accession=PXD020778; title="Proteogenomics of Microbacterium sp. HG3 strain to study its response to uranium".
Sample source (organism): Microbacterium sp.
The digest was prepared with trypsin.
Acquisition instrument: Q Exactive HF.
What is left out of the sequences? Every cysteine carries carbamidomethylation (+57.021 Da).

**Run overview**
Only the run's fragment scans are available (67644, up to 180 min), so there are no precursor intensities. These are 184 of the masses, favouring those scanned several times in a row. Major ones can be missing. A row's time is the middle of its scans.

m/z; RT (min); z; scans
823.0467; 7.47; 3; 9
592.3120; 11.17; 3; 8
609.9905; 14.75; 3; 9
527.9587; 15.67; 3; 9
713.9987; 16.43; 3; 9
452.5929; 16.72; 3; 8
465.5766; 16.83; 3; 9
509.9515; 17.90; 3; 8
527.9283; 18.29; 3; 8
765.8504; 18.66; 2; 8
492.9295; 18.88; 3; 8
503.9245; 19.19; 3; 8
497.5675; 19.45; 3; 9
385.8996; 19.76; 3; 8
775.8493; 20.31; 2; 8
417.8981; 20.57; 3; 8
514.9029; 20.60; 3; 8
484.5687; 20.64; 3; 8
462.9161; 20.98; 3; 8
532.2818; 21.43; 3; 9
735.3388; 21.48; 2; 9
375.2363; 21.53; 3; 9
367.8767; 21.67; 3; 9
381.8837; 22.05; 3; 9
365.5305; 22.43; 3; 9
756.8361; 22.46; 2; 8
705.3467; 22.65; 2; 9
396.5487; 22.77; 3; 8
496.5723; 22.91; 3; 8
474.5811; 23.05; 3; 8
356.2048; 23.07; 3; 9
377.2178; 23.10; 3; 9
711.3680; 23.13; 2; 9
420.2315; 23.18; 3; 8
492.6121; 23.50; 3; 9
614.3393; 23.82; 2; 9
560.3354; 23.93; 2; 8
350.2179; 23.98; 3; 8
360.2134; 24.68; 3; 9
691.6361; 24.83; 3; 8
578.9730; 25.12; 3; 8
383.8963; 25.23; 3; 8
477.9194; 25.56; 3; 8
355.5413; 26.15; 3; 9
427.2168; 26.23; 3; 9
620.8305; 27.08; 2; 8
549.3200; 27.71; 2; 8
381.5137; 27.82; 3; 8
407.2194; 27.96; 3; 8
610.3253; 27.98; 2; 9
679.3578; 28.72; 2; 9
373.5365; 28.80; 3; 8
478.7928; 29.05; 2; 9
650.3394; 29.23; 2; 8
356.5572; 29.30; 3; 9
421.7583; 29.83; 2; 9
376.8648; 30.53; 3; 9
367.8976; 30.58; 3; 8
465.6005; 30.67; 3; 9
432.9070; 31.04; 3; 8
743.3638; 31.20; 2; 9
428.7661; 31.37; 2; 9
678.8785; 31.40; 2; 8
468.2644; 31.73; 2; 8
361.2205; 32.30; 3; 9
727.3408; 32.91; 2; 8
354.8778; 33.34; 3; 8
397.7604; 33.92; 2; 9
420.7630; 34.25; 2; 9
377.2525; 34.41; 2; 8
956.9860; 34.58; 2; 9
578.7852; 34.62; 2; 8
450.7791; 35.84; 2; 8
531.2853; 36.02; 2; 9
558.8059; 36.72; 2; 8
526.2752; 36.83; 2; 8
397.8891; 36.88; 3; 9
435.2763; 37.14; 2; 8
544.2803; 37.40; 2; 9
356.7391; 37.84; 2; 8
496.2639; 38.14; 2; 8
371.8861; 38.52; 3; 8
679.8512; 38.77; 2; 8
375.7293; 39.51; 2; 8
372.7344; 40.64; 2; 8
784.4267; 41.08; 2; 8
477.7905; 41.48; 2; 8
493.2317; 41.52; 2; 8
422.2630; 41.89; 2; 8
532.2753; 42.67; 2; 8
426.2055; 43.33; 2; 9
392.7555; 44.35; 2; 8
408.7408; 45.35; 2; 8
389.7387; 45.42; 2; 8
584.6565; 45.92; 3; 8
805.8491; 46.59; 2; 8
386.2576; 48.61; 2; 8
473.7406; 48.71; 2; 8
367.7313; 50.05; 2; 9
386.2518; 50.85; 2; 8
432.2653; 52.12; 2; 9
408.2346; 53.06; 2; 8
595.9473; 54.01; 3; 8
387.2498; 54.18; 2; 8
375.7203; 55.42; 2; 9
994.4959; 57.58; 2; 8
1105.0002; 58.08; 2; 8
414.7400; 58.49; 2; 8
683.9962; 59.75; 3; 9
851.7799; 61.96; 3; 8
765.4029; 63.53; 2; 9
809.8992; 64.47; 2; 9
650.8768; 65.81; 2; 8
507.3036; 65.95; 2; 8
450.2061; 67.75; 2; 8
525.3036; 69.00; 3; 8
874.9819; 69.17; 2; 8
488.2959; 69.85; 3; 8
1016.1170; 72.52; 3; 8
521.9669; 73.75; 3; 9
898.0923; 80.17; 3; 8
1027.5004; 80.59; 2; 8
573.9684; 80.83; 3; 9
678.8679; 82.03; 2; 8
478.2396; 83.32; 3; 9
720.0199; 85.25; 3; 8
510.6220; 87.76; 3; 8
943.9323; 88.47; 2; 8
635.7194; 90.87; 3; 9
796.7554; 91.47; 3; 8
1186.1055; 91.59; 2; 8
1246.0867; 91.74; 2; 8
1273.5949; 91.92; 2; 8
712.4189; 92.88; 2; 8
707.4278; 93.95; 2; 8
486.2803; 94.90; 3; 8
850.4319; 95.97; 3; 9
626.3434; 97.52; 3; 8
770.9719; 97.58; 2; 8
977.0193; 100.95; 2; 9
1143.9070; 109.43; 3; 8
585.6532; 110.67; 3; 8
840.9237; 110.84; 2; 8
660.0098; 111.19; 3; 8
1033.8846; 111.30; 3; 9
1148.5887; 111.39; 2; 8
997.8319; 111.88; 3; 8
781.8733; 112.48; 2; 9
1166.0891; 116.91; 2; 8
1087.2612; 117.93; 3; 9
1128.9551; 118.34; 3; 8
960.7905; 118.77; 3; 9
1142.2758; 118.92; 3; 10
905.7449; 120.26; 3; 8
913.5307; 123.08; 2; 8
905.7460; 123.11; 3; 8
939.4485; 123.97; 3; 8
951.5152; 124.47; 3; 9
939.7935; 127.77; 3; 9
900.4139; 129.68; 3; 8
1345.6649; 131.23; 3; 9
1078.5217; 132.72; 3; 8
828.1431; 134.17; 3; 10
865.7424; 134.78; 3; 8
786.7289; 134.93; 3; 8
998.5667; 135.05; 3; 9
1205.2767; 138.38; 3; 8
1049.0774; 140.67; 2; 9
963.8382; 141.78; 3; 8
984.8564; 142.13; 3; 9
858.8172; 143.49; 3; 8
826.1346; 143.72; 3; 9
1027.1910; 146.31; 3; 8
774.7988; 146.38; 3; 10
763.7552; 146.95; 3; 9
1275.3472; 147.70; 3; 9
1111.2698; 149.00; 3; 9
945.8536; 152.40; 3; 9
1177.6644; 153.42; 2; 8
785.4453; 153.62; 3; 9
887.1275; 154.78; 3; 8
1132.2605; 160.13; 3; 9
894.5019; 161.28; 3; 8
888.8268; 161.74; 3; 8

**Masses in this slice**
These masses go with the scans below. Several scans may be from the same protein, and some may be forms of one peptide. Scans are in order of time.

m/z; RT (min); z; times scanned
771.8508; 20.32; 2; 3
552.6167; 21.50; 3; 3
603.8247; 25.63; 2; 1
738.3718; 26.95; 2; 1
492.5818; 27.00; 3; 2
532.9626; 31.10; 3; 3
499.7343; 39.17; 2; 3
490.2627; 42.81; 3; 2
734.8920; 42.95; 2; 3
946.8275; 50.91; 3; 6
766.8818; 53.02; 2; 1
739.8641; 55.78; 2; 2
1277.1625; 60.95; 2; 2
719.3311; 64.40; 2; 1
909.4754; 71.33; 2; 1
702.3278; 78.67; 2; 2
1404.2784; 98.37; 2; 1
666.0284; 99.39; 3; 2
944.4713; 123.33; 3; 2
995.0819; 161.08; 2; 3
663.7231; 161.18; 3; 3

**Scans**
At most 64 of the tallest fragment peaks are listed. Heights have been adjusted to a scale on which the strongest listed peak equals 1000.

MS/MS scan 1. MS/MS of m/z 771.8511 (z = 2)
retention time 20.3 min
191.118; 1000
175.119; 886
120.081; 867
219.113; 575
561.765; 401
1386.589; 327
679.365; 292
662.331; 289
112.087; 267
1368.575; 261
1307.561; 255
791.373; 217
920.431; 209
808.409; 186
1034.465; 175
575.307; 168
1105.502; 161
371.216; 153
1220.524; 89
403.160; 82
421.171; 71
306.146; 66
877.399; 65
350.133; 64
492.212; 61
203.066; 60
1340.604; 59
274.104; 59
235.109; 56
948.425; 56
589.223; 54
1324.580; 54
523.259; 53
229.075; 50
Suggested sequence: AFSDANEESGFGRR - secure
Marked peaks: [(191.118, "a2+"), (175.119, "y1+"), (120.081, "immonium F"), (219.113, "b2+"), (561.765, "y10++"), (679.365, "y6+"), (662.331, "y6-NH3+"), (112.087, "immonium R-NH3"), (1368.575, "b13+"), (1307.561, "y12-NH3+"), (791.373, "y7-NH3+"), (920.431, "y8-NH3+"), (808.409, "y7+"), (1034.465, "y9-NH3+"), (575.307, "y5-NH3+"), (1105.502, "y10-NH3+"), (371.216, "y3-NH3+"), (1220.524, "y11-NH3+"), (403.160, "b4-H2O+"), (421.171, "b4+"), (306.146, "b3+"), (350.133, "int(FSD)"), (492.212, "b5+"), (203.066, "int(SD)"), (274.104, "int(SDA)"), (235.109, "int(FS)"), (589.223, "b6-NH3+"), (1324.580, "y12+")]

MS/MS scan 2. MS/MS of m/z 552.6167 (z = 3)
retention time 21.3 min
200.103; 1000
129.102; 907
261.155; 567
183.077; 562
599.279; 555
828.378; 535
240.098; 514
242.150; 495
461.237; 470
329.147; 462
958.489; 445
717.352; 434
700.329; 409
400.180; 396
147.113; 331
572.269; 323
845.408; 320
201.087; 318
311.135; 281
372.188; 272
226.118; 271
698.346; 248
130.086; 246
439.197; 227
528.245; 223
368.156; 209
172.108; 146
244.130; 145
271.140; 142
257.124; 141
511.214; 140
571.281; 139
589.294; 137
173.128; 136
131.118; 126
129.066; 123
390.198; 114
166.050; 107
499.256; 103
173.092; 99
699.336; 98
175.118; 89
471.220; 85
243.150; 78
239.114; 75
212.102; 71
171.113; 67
Suggested sequence: AQAEQAVLQQQAENK - secure
Marked peaks: [(200.103, "b2+"), (129.102, "y1-H2O+"), (261.155, "y2+"), (183.077, "b2-NH3+"), (599.279, "b6+"), (828.378, "y7-NH3+"), (242.150, "int(LQ)"), (461.237, "y4+"), (329.147, "int(QAE)"), (958.489, "y8+"), (717.352, "y6+"), (700.329, "y6-NH3+"), (400.180, "b4+"), (147.113, "y1+"), (572.269, "y5-NH3+"), (845.408, "y7+"), (201.087, "int(AE)"), (311.135, "int(QAE-H2O)"), (372.188, "y3-H2O+"), (698.346, "b7+"), (130.086, "y1-NH3+"), (528.245, "b5+"), (172.108, "a2+"), (244.130, "y2-NH3+"), (271.140, "b3+"), (257.124, "int(QQ)"), (511.214, "b5-NH3+"), (571.281, "y5-H2O+"), (589.294, "y5+"), (390.198, "y3+"), (173.092, "int(AE-CO)"), (699.336, "y6-H2O+"), (171.113, "int(AV)")]

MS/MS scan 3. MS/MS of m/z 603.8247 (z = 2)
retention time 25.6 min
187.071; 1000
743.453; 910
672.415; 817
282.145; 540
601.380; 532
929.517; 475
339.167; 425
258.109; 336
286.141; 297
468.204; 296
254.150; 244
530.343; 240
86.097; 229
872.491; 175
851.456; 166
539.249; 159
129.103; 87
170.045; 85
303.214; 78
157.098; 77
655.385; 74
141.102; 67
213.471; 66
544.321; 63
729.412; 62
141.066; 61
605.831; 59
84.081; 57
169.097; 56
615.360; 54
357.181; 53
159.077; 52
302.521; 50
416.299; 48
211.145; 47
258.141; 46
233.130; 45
Suggested sequence: no confident match

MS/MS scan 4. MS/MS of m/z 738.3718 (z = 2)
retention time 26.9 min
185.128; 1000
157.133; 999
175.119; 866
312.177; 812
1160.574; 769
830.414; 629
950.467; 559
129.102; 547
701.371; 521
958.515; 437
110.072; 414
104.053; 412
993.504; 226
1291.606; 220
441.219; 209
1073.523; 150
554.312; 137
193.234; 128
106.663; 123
Suggested sequence: ALMSDKEFIEHR - secure
Marked peaks: [(185.128, "b2+"), (157.133, "a2+"), (175.119, "y1+"), (312.177, "y2+"), (1160.574, "y9+"), (830.414, "y6+"), (701.371, "y5+"), (958.515, "y7+"), (110.072, "immonium H"), (104.053, "immonium M"), (1291.606, "y10+"), (441.219, "y3+")]

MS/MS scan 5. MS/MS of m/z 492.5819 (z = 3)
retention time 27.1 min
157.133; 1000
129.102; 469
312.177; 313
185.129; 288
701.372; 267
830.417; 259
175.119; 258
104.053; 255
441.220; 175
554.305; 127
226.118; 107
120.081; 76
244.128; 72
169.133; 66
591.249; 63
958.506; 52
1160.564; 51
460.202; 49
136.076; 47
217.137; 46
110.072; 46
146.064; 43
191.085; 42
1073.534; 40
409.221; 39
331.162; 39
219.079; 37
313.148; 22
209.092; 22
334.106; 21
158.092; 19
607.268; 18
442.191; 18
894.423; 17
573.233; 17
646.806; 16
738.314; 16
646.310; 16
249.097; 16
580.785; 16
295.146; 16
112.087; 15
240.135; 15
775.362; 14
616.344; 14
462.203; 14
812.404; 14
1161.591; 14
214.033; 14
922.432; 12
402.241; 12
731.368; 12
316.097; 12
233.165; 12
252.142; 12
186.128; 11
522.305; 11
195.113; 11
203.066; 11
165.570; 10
Same neutral mass as scan 4, at another charge and at about the same time. Recurring here: scan 4's b2+, y1+, y2+, y3+, y5+, y6+, y7+ and y9+.
Suggested sequence: ALMSDKEFIEHR - secure
Marked peaks: [(157.133, "a2+"), (312.177, "y2+"), (185.129, "b2+"), (701.372, "y5+"), (830.417, "y6+"), (175.119, "y1+"), (104.053, "immonium M"), (441.220, "y3+"), (554.305, "y4+"), (120.081, "immonium F"), (244.128, "int(DK)"), (958.506, "y7+"), (1160.564, "y9+"), (460.202, "int(SDKE)"), (110.072, "immonium H"), (191.085, "int(MS-CO)"), (1073.534, "y8+"), (331.162, "int(SDK)"), (219.079, "int(MS)"), (313.148, "int(SDK-H2O)"), (334.106, "int(MSD)"), (158.092, "y1-NH3+"), (646.806, "y10++ M+1"), (646.310, "y10++"), (580.785, "y9++"), (112.087, "immonium R-NH3"), (775.362, "b7+"), (462.203, "int(MSDK)"), (812.404, "y6-H2O+"), (922.432, "b8+"), (316.097, "int(MSD-H2O)"), (203.066, "int(SD)")]

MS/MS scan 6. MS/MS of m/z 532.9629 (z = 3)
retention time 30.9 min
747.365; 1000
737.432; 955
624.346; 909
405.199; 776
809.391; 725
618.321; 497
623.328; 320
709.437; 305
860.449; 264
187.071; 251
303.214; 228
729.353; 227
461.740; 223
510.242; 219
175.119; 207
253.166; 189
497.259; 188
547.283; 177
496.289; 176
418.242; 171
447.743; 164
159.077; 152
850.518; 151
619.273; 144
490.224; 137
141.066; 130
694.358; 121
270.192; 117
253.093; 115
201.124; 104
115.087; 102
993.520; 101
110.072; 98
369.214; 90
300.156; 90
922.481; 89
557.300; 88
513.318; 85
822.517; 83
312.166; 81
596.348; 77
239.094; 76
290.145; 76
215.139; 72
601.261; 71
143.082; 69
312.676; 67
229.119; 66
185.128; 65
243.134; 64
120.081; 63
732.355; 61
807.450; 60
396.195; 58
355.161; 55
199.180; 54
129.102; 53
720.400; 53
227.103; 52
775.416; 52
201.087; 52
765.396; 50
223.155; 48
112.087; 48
Suggested sequence: LRPEQLIEAEDRK - secure
Marked peaks: [(747.365, "y6+"), (737.432, "b6+"), (624.346, "b5+"), (618.321, "y5+"), (709.437, "a6+"), (860.449, "y7+"), (303.214, "y2+"), (729.353, "y6-H2O+"), (175.119, "b3-H2O++"), (253.166, "b2-NH3+"), (547.283, "y4+"), (496.289, "b4+"), (418.242, "y3+"), (850.518, "b7+"), (270.192, "b2+"), (822.517, "a7+"), (596.348, "a5+"), (215.139, "int(IE-CO)"), (312.676, "b5++"), (243.134, "int(IE)"), (355.161, "int(PEQ)"), (129.102, "y1-H2O+"), (720.400, "b6-NH3+"), (227.103, "int(PE)"), (201.087, "int(EA)"), (112.087, "immonium R-NH3")]

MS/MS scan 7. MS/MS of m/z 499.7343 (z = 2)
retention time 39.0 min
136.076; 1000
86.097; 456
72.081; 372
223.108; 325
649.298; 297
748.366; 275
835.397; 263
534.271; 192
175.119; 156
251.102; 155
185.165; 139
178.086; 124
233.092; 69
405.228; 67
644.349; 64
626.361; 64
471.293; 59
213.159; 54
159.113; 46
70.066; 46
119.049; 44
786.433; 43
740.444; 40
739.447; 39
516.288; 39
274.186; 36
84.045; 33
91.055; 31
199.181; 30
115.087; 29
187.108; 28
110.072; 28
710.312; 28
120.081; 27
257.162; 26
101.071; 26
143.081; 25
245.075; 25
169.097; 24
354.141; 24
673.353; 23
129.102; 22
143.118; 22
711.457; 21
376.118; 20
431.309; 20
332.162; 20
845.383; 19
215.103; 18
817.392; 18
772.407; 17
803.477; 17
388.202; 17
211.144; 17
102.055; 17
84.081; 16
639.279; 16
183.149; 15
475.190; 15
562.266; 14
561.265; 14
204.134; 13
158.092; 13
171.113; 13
Suggested sequence: YSVDEMVR - secure
Marked peaks: [(136.076, "immonium Y"), (72.081, "immonium V"), (223.108, "a2+"), (649.298, "y5+"), (748.366, "y6+"), (835.397, "y7+"), (534.271, "y4+"), (175.119, "y1+"), (251.102, "b2+"), (233.092, "b2-H2O+"), (405.228, "y3+"), (159.113, "int(SV-CO)"), (274.186, "y2+"), (84.045, "immonium E-H2O"), (187.108, "int(SV)"), (257.162, "y2-NH3+"), (245.075, "int(DE)"), (169.097, "int(SV-H2O)"), (376.118, "int(DEM)"), (332.162, "b3-H2O+"), (215.103, "int(VD)"), (817.392, "y7-H2O+"), (388.202, "y3-NH3+"), (102.055, "immonium E"), (158.092, "y1-NH3+")]
Further peaks fit a co-eluting peptide: IRAVGELIQNQVR, charge 3, m/z 499.29; its peaks: y4+ 516.288, b6+ 626.361, y5+ 644.349, b7+ 739.447

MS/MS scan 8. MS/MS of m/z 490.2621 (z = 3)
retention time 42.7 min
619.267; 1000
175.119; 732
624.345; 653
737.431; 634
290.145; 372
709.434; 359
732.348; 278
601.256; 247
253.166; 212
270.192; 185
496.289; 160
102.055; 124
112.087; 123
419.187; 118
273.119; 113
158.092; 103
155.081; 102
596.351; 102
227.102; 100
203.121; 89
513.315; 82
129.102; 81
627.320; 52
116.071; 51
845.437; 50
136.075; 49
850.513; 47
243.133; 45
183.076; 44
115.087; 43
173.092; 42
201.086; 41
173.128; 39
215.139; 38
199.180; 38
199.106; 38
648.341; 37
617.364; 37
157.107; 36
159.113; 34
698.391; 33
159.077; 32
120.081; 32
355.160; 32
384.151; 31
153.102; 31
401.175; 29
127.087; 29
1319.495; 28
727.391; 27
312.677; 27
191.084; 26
Relative to scan 6, this peptide measures about 128.10 Da lighter. The peaks in common include scan 6's b2+, b4+, b5+, b5++, b6+ and b7+. Moved by the same mass: that scan's y3+ to 290.145 (y2+ here), y4+ to 419.187 (y3+ here), y6+ to 619.267 (y5+ here), y7+ to 732.348 (y6+ here).
Suggested sequence: LRPEQLIEAEDR - secure
Marked peaks: [(619.267, "y5+"), (175.119, "y1+"), (624.345, "b5+"), (737.431, "b6+"), (290.145, "y2+"), (709.434, "a6+"), (732.348, "y6+"), (601.256, "y5-H2O+"), (253.166, "b2-NH3+"), (270.192, "b2+"), (496.289, "b4+"), (102.055, "immonium E"), (112.087, "immonium R-NH3"), (419.187, "y3+"), (273.119, "y2-NH3+"), (158.092, "y1-NH3+"), (596.351, "a5+"), (227.102, "int(PE)"), (845.437, "y7+"), (850.513, "b7+"), (243.133, "int(IE)"), (183.076, "int(EA-H2O)"), (173.092, "int(EA-CO)"), (201.086, "int(EA)"), (215.139, "int(IE-CO)"), (199.106, "int(PE-CO)"), (157.107, "y1-H2O+"), (355.160, "int(PEQ)"), (401.175, "y3-H2O+"), (127.087, "b2-NH3++"), (312.677, "b5++")]

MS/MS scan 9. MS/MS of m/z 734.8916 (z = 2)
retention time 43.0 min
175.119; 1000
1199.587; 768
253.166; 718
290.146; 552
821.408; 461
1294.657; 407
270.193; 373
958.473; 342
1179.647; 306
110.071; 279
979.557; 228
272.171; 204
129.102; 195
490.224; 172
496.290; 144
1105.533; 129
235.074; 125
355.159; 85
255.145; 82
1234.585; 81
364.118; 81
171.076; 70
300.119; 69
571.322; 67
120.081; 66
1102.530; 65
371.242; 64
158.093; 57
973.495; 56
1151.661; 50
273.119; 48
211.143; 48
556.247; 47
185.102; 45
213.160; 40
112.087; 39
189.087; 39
The same neutral mass as scan 8, in a different charge state and at about the same time. The peaks in common include scan 8's b2+, b4+, y1+ and y2+.
Suggested sequence: LRPEQLIEAEDR - secure
Marked peaks: [(175.119, "y1+"), (1199.587, "y10+"), (253.166, "b2-NH3+"), (290.146, "y2+"), (1294.657, "b11+"), (270.193, "b2+"), (1179.647, "b10+"), (979.557, "b8+"), (490.224, "y4+"), (496.290, "b4+"), (355.159, "int(PEQ)"), (1102.530, "y9+"), (158.093, "y1-NH3+"), (973.495, "y8+"), (273.119, "y2-NH3+"), (112.087, "immonium R-NH3")]

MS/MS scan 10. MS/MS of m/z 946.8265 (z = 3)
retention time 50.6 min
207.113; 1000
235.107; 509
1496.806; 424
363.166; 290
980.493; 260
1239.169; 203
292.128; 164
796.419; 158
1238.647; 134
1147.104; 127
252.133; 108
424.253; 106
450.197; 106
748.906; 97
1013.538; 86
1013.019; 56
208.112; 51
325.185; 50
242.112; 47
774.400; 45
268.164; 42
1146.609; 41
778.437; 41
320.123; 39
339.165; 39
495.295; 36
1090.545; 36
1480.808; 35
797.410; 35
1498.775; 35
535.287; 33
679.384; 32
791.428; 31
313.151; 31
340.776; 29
Suggested sequence: AYQPSPGLGVAVSDPVQNPGLPPHRER - uncertain
Marked peaks: [(207.113, "a2+"), (235.107, "b2+"), (1496.806, "y13+"), (363.166, "b3+"), (292.128, "int(YQ)"), (1238.647, "y24++"), (424.253, "int(PGLGV)"), (748.906, "y13++"), (1013.019, "y19++"), (325.185, "int(PVQ)"), (242.112, "int(SPG)"), (774.400, "y6-NH3+"), (268.164, "int(PGL)"), (1146.609, "y22++"), (339.165, "int(PSPG)"), (495.295, "int(PGLGVA)"), (797.410, "y14-H2O++"), (791.428, "y6+"), (313.151, "int(QPS)")]

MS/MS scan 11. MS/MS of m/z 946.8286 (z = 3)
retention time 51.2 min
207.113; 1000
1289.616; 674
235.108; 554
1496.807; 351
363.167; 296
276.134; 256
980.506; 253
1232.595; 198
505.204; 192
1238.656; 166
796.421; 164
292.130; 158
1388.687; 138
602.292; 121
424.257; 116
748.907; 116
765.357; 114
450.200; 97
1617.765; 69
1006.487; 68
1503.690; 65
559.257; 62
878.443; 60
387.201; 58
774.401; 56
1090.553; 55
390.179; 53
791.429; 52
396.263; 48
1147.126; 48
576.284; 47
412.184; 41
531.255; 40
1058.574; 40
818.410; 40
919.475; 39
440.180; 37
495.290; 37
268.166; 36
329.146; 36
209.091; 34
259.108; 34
Suggested sequence: AYQPSPGLGVAVSDPVQNPGLPPHRER - uncertain
Marked peaks: [(207.113, "a2+"), (235.108, "b2+"), (1496.807, "y13+"), (363.167, "b3+"), (1238.656, "y24++"), (292.130, "int(YQ)"), (424.257, "int(PGLGV)"), (748.907, "y13++"), (774.401, "y6-NH3+"), (791.429, "y6+"), (495.290, "int(PGLGVA)"), (268.166, "int(PGL)")]

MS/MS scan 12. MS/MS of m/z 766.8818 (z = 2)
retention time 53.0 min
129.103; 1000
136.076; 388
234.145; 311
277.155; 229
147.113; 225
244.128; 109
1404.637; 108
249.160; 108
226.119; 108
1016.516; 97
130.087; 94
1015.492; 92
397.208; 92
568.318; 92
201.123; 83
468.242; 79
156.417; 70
Suggested sequence: KDWSYDGIVAYSK picked at isotope +1 - secure
Marked peaks: [(129.103, "y1-H2O+"), (136.076, "immonium Y"), (234.145, "y2+"), (147.113, "y1+"), (244.128, "b2+"), (226.119, "b2-H2O+"), (130.087, "y1-NH3+"), (1015.492, "y9+"), (397.208, "y3+"), (468.242, "y4+")]

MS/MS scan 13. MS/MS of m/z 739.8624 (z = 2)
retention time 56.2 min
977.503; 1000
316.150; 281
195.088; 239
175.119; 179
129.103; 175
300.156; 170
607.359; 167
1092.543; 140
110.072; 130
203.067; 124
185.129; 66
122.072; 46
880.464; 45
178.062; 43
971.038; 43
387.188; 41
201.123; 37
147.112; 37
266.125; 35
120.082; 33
Suggested sequence: SDLADPGTDGYVLR - secure
Marked peaks: [(977.503, "y9+"), (316.150, "b3+"), (175.119, "y1+"), (300.156, "int(DLA)"), (607.359, "y5+"), (1092.543, "y10+"), (203.067, "b2+"), (185.129, "int(LA)"), (880.464, "y8+"), (387.188, "b4+")]

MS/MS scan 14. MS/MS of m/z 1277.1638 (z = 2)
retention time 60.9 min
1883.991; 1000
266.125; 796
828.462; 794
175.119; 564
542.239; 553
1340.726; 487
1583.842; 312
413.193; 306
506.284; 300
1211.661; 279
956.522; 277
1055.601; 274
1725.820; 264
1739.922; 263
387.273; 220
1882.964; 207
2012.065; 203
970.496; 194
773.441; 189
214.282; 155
Suggested sequence: AYQPSPGLGVAVSDPVQNPGLPPHR - probable
Marked peaks: [(175.119, "y1+"), (1583.842, "y15+"), (506.284, "y4+"), (1211.661, "y11+"), (1739.922, "y17+"), (970.496, "b10+"), (773.441, "y7+")]
Further peaks fit a co-eluting peptide: GAHFEKGSGVLEGIDVQPASADVLR, charge 2, m/z 1276.66; its peaks: b3+ 266.125, y3+ 387.273, b4+ 413.193, b5+ 542.239, y8+ 828.462, y9+ 956.522, y13+ 1340.726

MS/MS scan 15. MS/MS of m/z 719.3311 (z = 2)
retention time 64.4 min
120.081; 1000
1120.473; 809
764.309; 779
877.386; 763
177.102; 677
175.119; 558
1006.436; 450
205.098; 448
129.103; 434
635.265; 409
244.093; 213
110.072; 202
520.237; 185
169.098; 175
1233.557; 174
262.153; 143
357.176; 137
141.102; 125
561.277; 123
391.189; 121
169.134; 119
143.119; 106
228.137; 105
Suggested sequence: GFINEIEDEESR - secure
Marked peaks: [(120.081, "immonium F"), (1120.473, "y9+"), (764.309, "y6+"), (877.386, "y7+"), (177.102, "a2+"), (175.119, "y1+"), (1006.436, "y8+"), (205.098, "b2+"), (635.265, "y5+"), (244.093, "int(NE)"), (520.237, "y4+"), (1233.557, "y10+"), (262.153, "y2+"), (357.176, "int(INE)"), (561.277, "b5+"), (391.189, "y3+"), (228.137, "int(IN)")]

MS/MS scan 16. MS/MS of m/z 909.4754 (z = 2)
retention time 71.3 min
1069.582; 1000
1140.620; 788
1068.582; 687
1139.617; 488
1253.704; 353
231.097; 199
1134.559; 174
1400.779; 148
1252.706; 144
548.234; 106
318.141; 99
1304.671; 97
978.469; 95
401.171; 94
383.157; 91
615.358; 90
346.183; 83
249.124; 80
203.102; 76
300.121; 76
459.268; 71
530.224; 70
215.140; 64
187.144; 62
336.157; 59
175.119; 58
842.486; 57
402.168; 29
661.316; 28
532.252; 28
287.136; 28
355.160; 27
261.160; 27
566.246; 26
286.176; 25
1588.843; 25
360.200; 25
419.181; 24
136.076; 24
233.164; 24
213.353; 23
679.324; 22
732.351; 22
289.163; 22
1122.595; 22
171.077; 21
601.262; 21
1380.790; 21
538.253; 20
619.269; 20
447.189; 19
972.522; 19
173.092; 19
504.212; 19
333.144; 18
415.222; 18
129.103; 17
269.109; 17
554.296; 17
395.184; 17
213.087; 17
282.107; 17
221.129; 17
Suggested sequence: TESTFIAPEQVGVLGGGR - secure
Marked peaks: [(1068.582, "y11+"), (1139.617, "y12+"), (231.097, "b2+"), (1252.706, "y13+"), (548.234, "b5-H2O+"), (401.171, "b4-H2O+"), (615.358, "y7+"), (346.183, "y4+"), (203.102, "a2+"), (300.121, "b3-H2O+"), (459.268, "y5+"), (336.157, "int(STF)"), (175.119, "y1+"), (842.486, "y9+"), (661.316, "b6-H2O+"), (355.160, "int(PEQ)"), (566.246, "b5+"), (419.181, "b4+"), (679.324, "b6+"), (732.351, "b7-H2O+"), (289.163, "y3+"), (1122.595, "y12-NH3+"), (538.253, "a5+"), (213.087, "b2-H2O+")]

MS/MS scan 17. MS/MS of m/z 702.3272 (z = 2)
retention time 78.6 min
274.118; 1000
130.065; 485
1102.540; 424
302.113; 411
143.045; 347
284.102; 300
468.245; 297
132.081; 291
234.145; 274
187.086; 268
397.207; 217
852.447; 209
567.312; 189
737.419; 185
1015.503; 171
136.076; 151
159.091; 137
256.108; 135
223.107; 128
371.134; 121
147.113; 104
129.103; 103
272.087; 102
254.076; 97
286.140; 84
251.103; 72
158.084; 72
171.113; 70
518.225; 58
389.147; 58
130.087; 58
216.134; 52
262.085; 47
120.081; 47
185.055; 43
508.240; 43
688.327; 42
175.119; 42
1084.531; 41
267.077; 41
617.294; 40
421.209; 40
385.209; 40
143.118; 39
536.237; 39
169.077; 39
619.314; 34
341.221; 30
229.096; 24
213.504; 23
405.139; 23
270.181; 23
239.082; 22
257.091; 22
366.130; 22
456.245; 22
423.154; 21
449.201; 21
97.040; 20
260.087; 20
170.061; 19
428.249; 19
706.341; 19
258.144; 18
Suggested sequence: DWSYDGIVAYSK - secure
Marked peaks: [(274.118, "a2+"), (1102.540, "y10+"), (302.113, "b2+"), (284.102, "b2-H2O+"), (468.245, "y4+"), (234.145, "y2+"), (397.207, "y3+"), (852.447, "y8+"), (567.312, "y5+"), (737.419, "y7+"), (1015.503, "y9+"), (136.076, "immonium Y"), (159.091, "immonium W"), (223.107, "int(SY-CO)"), (371.134, "b3-H2O+"), (147.113, "y1+"), (129.103, "y1-H2O+"), (286.140, "int(DGI)"), (251.103, "int(SY)"), (171.113, "int(GI)"), (389.147, "b3+"), (130.087, "y1-NH3+"), (216.134, "y2-H2O+"), (1084.531, "y10-H2O+"), (421.209, "int(VAYS)"), (385.209, "int(DGIV)"), (143.118, "int(GI-CO)"), (270.181, "int(GIV)"), (366.130, "int(SYD)"), (449.201, "int(YDGI)")]

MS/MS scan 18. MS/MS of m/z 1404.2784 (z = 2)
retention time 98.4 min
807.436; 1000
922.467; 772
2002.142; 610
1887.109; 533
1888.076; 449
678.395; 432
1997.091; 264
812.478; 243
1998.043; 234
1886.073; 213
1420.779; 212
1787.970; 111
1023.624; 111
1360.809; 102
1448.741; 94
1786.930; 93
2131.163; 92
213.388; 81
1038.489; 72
Suggested sequence: VIFGPAARPLPQLPITVDDEGYLVAR - uncertain
Marked peaks: [(807.436, "y7+"), (922.467, "y8+"), (678.395, "y6+"), (812.478, "b8+"), (1886.073, "b18+"), (1360.809, "b13+")]

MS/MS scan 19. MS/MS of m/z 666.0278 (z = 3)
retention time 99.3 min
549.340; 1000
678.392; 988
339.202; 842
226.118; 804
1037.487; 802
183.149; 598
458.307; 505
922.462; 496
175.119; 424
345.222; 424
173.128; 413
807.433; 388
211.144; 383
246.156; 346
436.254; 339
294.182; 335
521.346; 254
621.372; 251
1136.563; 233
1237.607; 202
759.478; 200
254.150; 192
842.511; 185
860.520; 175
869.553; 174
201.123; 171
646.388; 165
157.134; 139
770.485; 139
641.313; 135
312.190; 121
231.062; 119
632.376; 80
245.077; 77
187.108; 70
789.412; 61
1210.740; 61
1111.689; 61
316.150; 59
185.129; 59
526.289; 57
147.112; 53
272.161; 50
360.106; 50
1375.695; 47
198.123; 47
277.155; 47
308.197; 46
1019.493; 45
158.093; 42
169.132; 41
Suggested sequence: PLPQLPITVDDEGYLVAR - secure
Marked peaks: [(549.340, "b5+"), (678.392, "y6+"), (339.202, "int(LPQ)"), (226.118, "int(PQ)"), (1037.487, "y9+"), (183.149, "a2+"), (458.307, "y4+"), (922.462, "y8+"), (175.119, "y1+"), (345.222, "y3+"), (173.128, "int(TV-CO)"), (807.433, "y7+"), (211.144, "b2+"), (246.156, "y2+"), (436.254, "b4+"), (294.182, "int(PIT-H2O)"), (521.346, "a5+"), (621.372, "y5+"), (1136.563, "y10+"), (1237.607, "y11+"), (759.478, "b7+"), (842.511, "b8-H2O+"), (860.520, "b8+"), (201.123, "int(TV)"), (646.388, "b6+"), (641.313, "int(PITVDD)"), (312.190, "int(PIT)"), (231.062, "int(DD)"), (245.077, "int(DE)"), (316.150, "int(TVD)"), (526.289, "int(PITVD)"), (360.106, "int(DDE)"), (1375.695, "b13+"), (198.123, "int(PQ-CO)"), (277.155, "int(YL)"), (308.197, "b3+"), (158.093, "y1-NH3+")]

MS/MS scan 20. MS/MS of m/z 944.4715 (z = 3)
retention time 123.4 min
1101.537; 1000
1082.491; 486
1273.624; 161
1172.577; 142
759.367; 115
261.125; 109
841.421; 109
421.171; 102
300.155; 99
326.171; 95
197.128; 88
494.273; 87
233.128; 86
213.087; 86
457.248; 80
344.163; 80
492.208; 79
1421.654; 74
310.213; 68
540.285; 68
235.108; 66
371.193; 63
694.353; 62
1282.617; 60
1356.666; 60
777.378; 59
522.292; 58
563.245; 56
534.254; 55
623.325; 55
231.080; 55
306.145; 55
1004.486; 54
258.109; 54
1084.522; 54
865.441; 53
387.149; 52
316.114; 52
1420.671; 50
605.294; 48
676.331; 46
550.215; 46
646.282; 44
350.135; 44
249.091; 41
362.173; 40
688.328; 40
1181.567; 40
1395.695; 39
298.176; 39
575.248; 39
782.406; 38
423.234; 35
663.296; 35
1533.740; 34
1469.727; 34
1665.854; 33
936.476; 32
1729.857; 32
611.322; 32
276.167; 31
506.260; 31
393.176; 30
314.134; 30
Suggested sequence: IADAYAATPDLPVLM(+15.99)TAPYFAEAFTR - secure
Marked peaks: [(1101.537, "y9+"), (1273.624, "y11+"), (1172.577, "y10+"), (759.367, "b8-H2O+"), (261.125, "int(LM(+15.99))"), (841.421, "y7+"), (421.171, "int(ADAY)"), (300.155, "b3+"), (326.171, "int(PDL)"), (197.128, "int(PV)"), (494.273, "y4+"), (213.087, "int(PD)"), (457.248, "int(PVLM(+15.99))"), (344.163, "int(LM(+15.99)T-H2O)"), (310.213, "int(LPV)"), (235.108, "int(AY)"), (371.193, "b4+"), (694.353, "y6+"), (1356.666, "y12-CH4SO+"), (777.378, "b8+"), (522.292, "int(PDLPV)"), (534.254, "b5+"), (231.080, "int(M(+15.99)T-H2O)"), (306.145, "int(AYA)"), (1004.486, "y8+"), (258.109, "int(ADA)"), (865.441, "y15++"), (1420.671, "y12+"), (605.294, "b6+"), (676.331, "b7+"), (350.135, "int(DAY)"), (249.091, "int(M(+15.99)T)"), (362.173, "int(LM(+15.99)T)"), (423.234, "y3+"), (1533.740, "y13+"), (1729.857, "y15+"), (276.167, "y2+"), (506.260, "a5+"), (314.134, "int(TPD)")]

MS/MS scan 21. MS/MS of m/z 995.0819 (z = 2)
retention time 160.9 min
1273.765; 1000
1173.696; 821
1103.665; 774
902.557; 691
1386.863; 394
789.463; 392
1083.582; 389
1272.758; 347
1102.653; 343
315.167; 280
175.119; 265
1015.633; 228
Suggested sequence: NSLFAAIVASIIPGVTLFR - probable
Marked peaks: [(1173.696, "y11+"), (902.557, "y8+"), (789.463, "y7+"), (1272.758, "y12+"), (1102.653, "y10+"), (315.167, "b3+"), (175.119, "y1+"), (1015.633, "y9+")]

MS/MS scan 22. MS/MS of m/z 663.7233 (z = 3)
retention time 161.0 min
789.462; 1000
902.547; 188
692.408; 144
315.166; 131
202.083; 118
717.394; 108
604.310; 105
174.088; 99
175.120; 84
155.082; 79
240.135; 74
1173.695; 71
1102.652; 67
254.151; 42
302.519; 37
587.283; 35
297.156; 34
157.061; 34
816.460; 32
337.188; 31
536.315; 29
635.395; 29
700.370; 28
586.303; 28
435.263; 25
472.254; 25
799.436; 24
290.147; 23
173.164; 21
Same neutral mass as scan 21, in a different charge state and at about the same time. Shared peaks include that scan's b3+, y1+, y7+, y8+, y10+ and y11+.
Suggested sequence: NSLFAAIVASIIPGVTLFR - secure
Marked peaks: [(789.462, "y7+"), (902.547, "y8+"), (692.408, "y6+"), (315.166, "b3+"), (202.083, "b2+"), (717.394, "b7+"), (604.310, "b6+"), (174.088, "a2+"), (175.120, "y1+"), (155.082, "int(PG)"), (1173.695, "y11+"), (1102.652, "y10+"), (254.151, "int(PGV)"), (587.283, "b6-NH3+"), (297.156, "b3-H2O+"), (816.460, "b8+"), (536.315, "y4+"), (635.395, "y5+"), (700.370, "b7-NH3+"), (586.303, "b6-H2O+"), (435.263, "y3+"), (799.436, "b8-NH3+"), (290.147, "int(FAA)")]

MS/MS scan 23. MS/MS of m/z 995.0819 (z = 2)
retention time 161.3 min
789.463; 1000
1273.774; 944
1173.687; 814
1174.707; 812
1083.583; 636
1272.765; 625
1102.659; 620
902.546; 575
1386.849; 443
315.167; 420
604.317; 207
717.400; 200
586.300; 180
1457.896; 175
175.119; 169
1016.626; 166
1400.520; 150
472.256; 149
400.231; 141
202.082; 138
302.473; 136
Same precursor as scan 21 and at about the same time. The peaks in common include that scan's b3+, y1+, y7+, y8+, y10+, y11+ and y12+.
Suggested sequence: NSLFAAIVASIIPGVTLFR - secure
Marked peaks: [(789.463, "y7+"), (1273.774, "y12+ M+1"), (1173.687, "y11+"), (1272.765, "y12+"), (1102.659, "y10+"), (902.546, "y8+"), (315.167, "b3+"), (604.317, "b6+"), (717.400, "b7+"), (586.300, "b6-H2O+"), (175.119, "y1+"), (202.082, "b2+")]

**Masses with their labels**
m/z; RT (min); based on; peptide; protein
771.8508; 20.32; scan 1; AFSDANEESGFGRR; Cytochrome bc1 complex Rieske iron-sulfur subunit (A0AAD3X840)
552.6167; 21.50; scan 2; AQAEQAVLQQQAENK; -
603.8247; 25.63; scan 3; unassigned; -
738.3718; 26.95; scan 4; ALMSDKEFIEHR; Cytochrome bc1 complex Rieske iron-sulfur subunit (A0AAD3X840)
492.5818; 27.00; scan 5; ALMSDKEFIEHR; Cytochrome bc1 complex Rieske iron-sulfur subunit (A0AAD3X840)
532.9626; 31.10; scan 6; LRPEQLIEAEDRK; Cytochrome bc1 complex Rieske iron-sulfur subunit (A0AAD3X840)
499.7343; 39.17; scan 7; YSVDEMVR; UDP-glucose 4-epimerase (A0A4Y4B8C2)
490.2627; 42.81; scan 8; LRPEQLIEAEDR; Cytochrome bc1 complex Rieske iron-sulfur subunit (A0AAD3X840)
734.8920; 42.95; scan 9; LRPEQLIEAEDR; Cytochrome bc1 complex Rieske iron-sulfur subunit (A0AAD3X840)
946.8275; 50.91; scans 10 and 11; AYQPSPGLGVAVSDPVQNPGLPPHRER (uncertain); Cytochrome bc1 complex Rieske iron-sulfur subunit (A0AAD3X840), if the peptide is right
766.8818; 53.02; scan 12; KDWSYDGIVAYSK picked at isotope +1; Cytochrome bc1 complex Rieske iron-sulfur subunit (A0AAD3X840)
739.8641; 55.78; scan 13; SDLADPGTDGYVLR; -
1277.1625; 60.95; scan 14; AYQPSPGLGVAVSDPVQNPGLPPHR; Cytochrome bc1 complex Rieske iron-sulfur subunit (A0AAD3X840)
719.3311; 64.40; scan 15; GFINEIEDEESR; -
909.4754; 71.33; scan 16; TESTFIAPEQVGVLGGGR; -
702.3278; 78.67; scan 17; DWSYDGIVAYSK; Cytochrome bc1 complex Rieske iron-sulfur subunit (A0AAD3X840)
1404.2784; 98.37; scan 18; VIFGPAARPLPQLPITVDDEGYLVAR (uncertain); a variant or close relative of Cytochrome bc1 complex Rieske iron-sulfur subunit (A0AAD3X840), if the peptide is right
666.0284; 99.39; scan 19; PLPQLPITVDDEGYLVAR; a variant or close relative of Cytochrome bc1 complex Rieske iron-sulfur subunit (A0AAD3X840)
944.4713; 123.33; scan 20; IADAYAATPDLPVLM(+15.99)TAPYFAEAFTR; -
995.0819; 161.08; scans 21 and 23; NSLFAAIVASIIPGVTLFR; Cytochrome bc1 complex Rieske iron-sulfur subunit (A0AAD3X840)
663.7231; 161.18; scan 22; NSLFAAIVASIIPGVTLFR; Cytochrome bc1 complex Rieske iron-sulfur subunit (A0AAD3X840)

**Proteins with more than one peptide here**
- Scans 1, 4, 5, 6, 8, 9, 12, 14, 17, 19, 21, 22 and 23: 9 peptides of Cytochrome bc1 complex Rieske iron-sulfur subunit (F6W70_10195, A0AAD3X840, Microbacterium maritypicum) or of its close relatives. Scans 10, 11 and 18 may belong here too.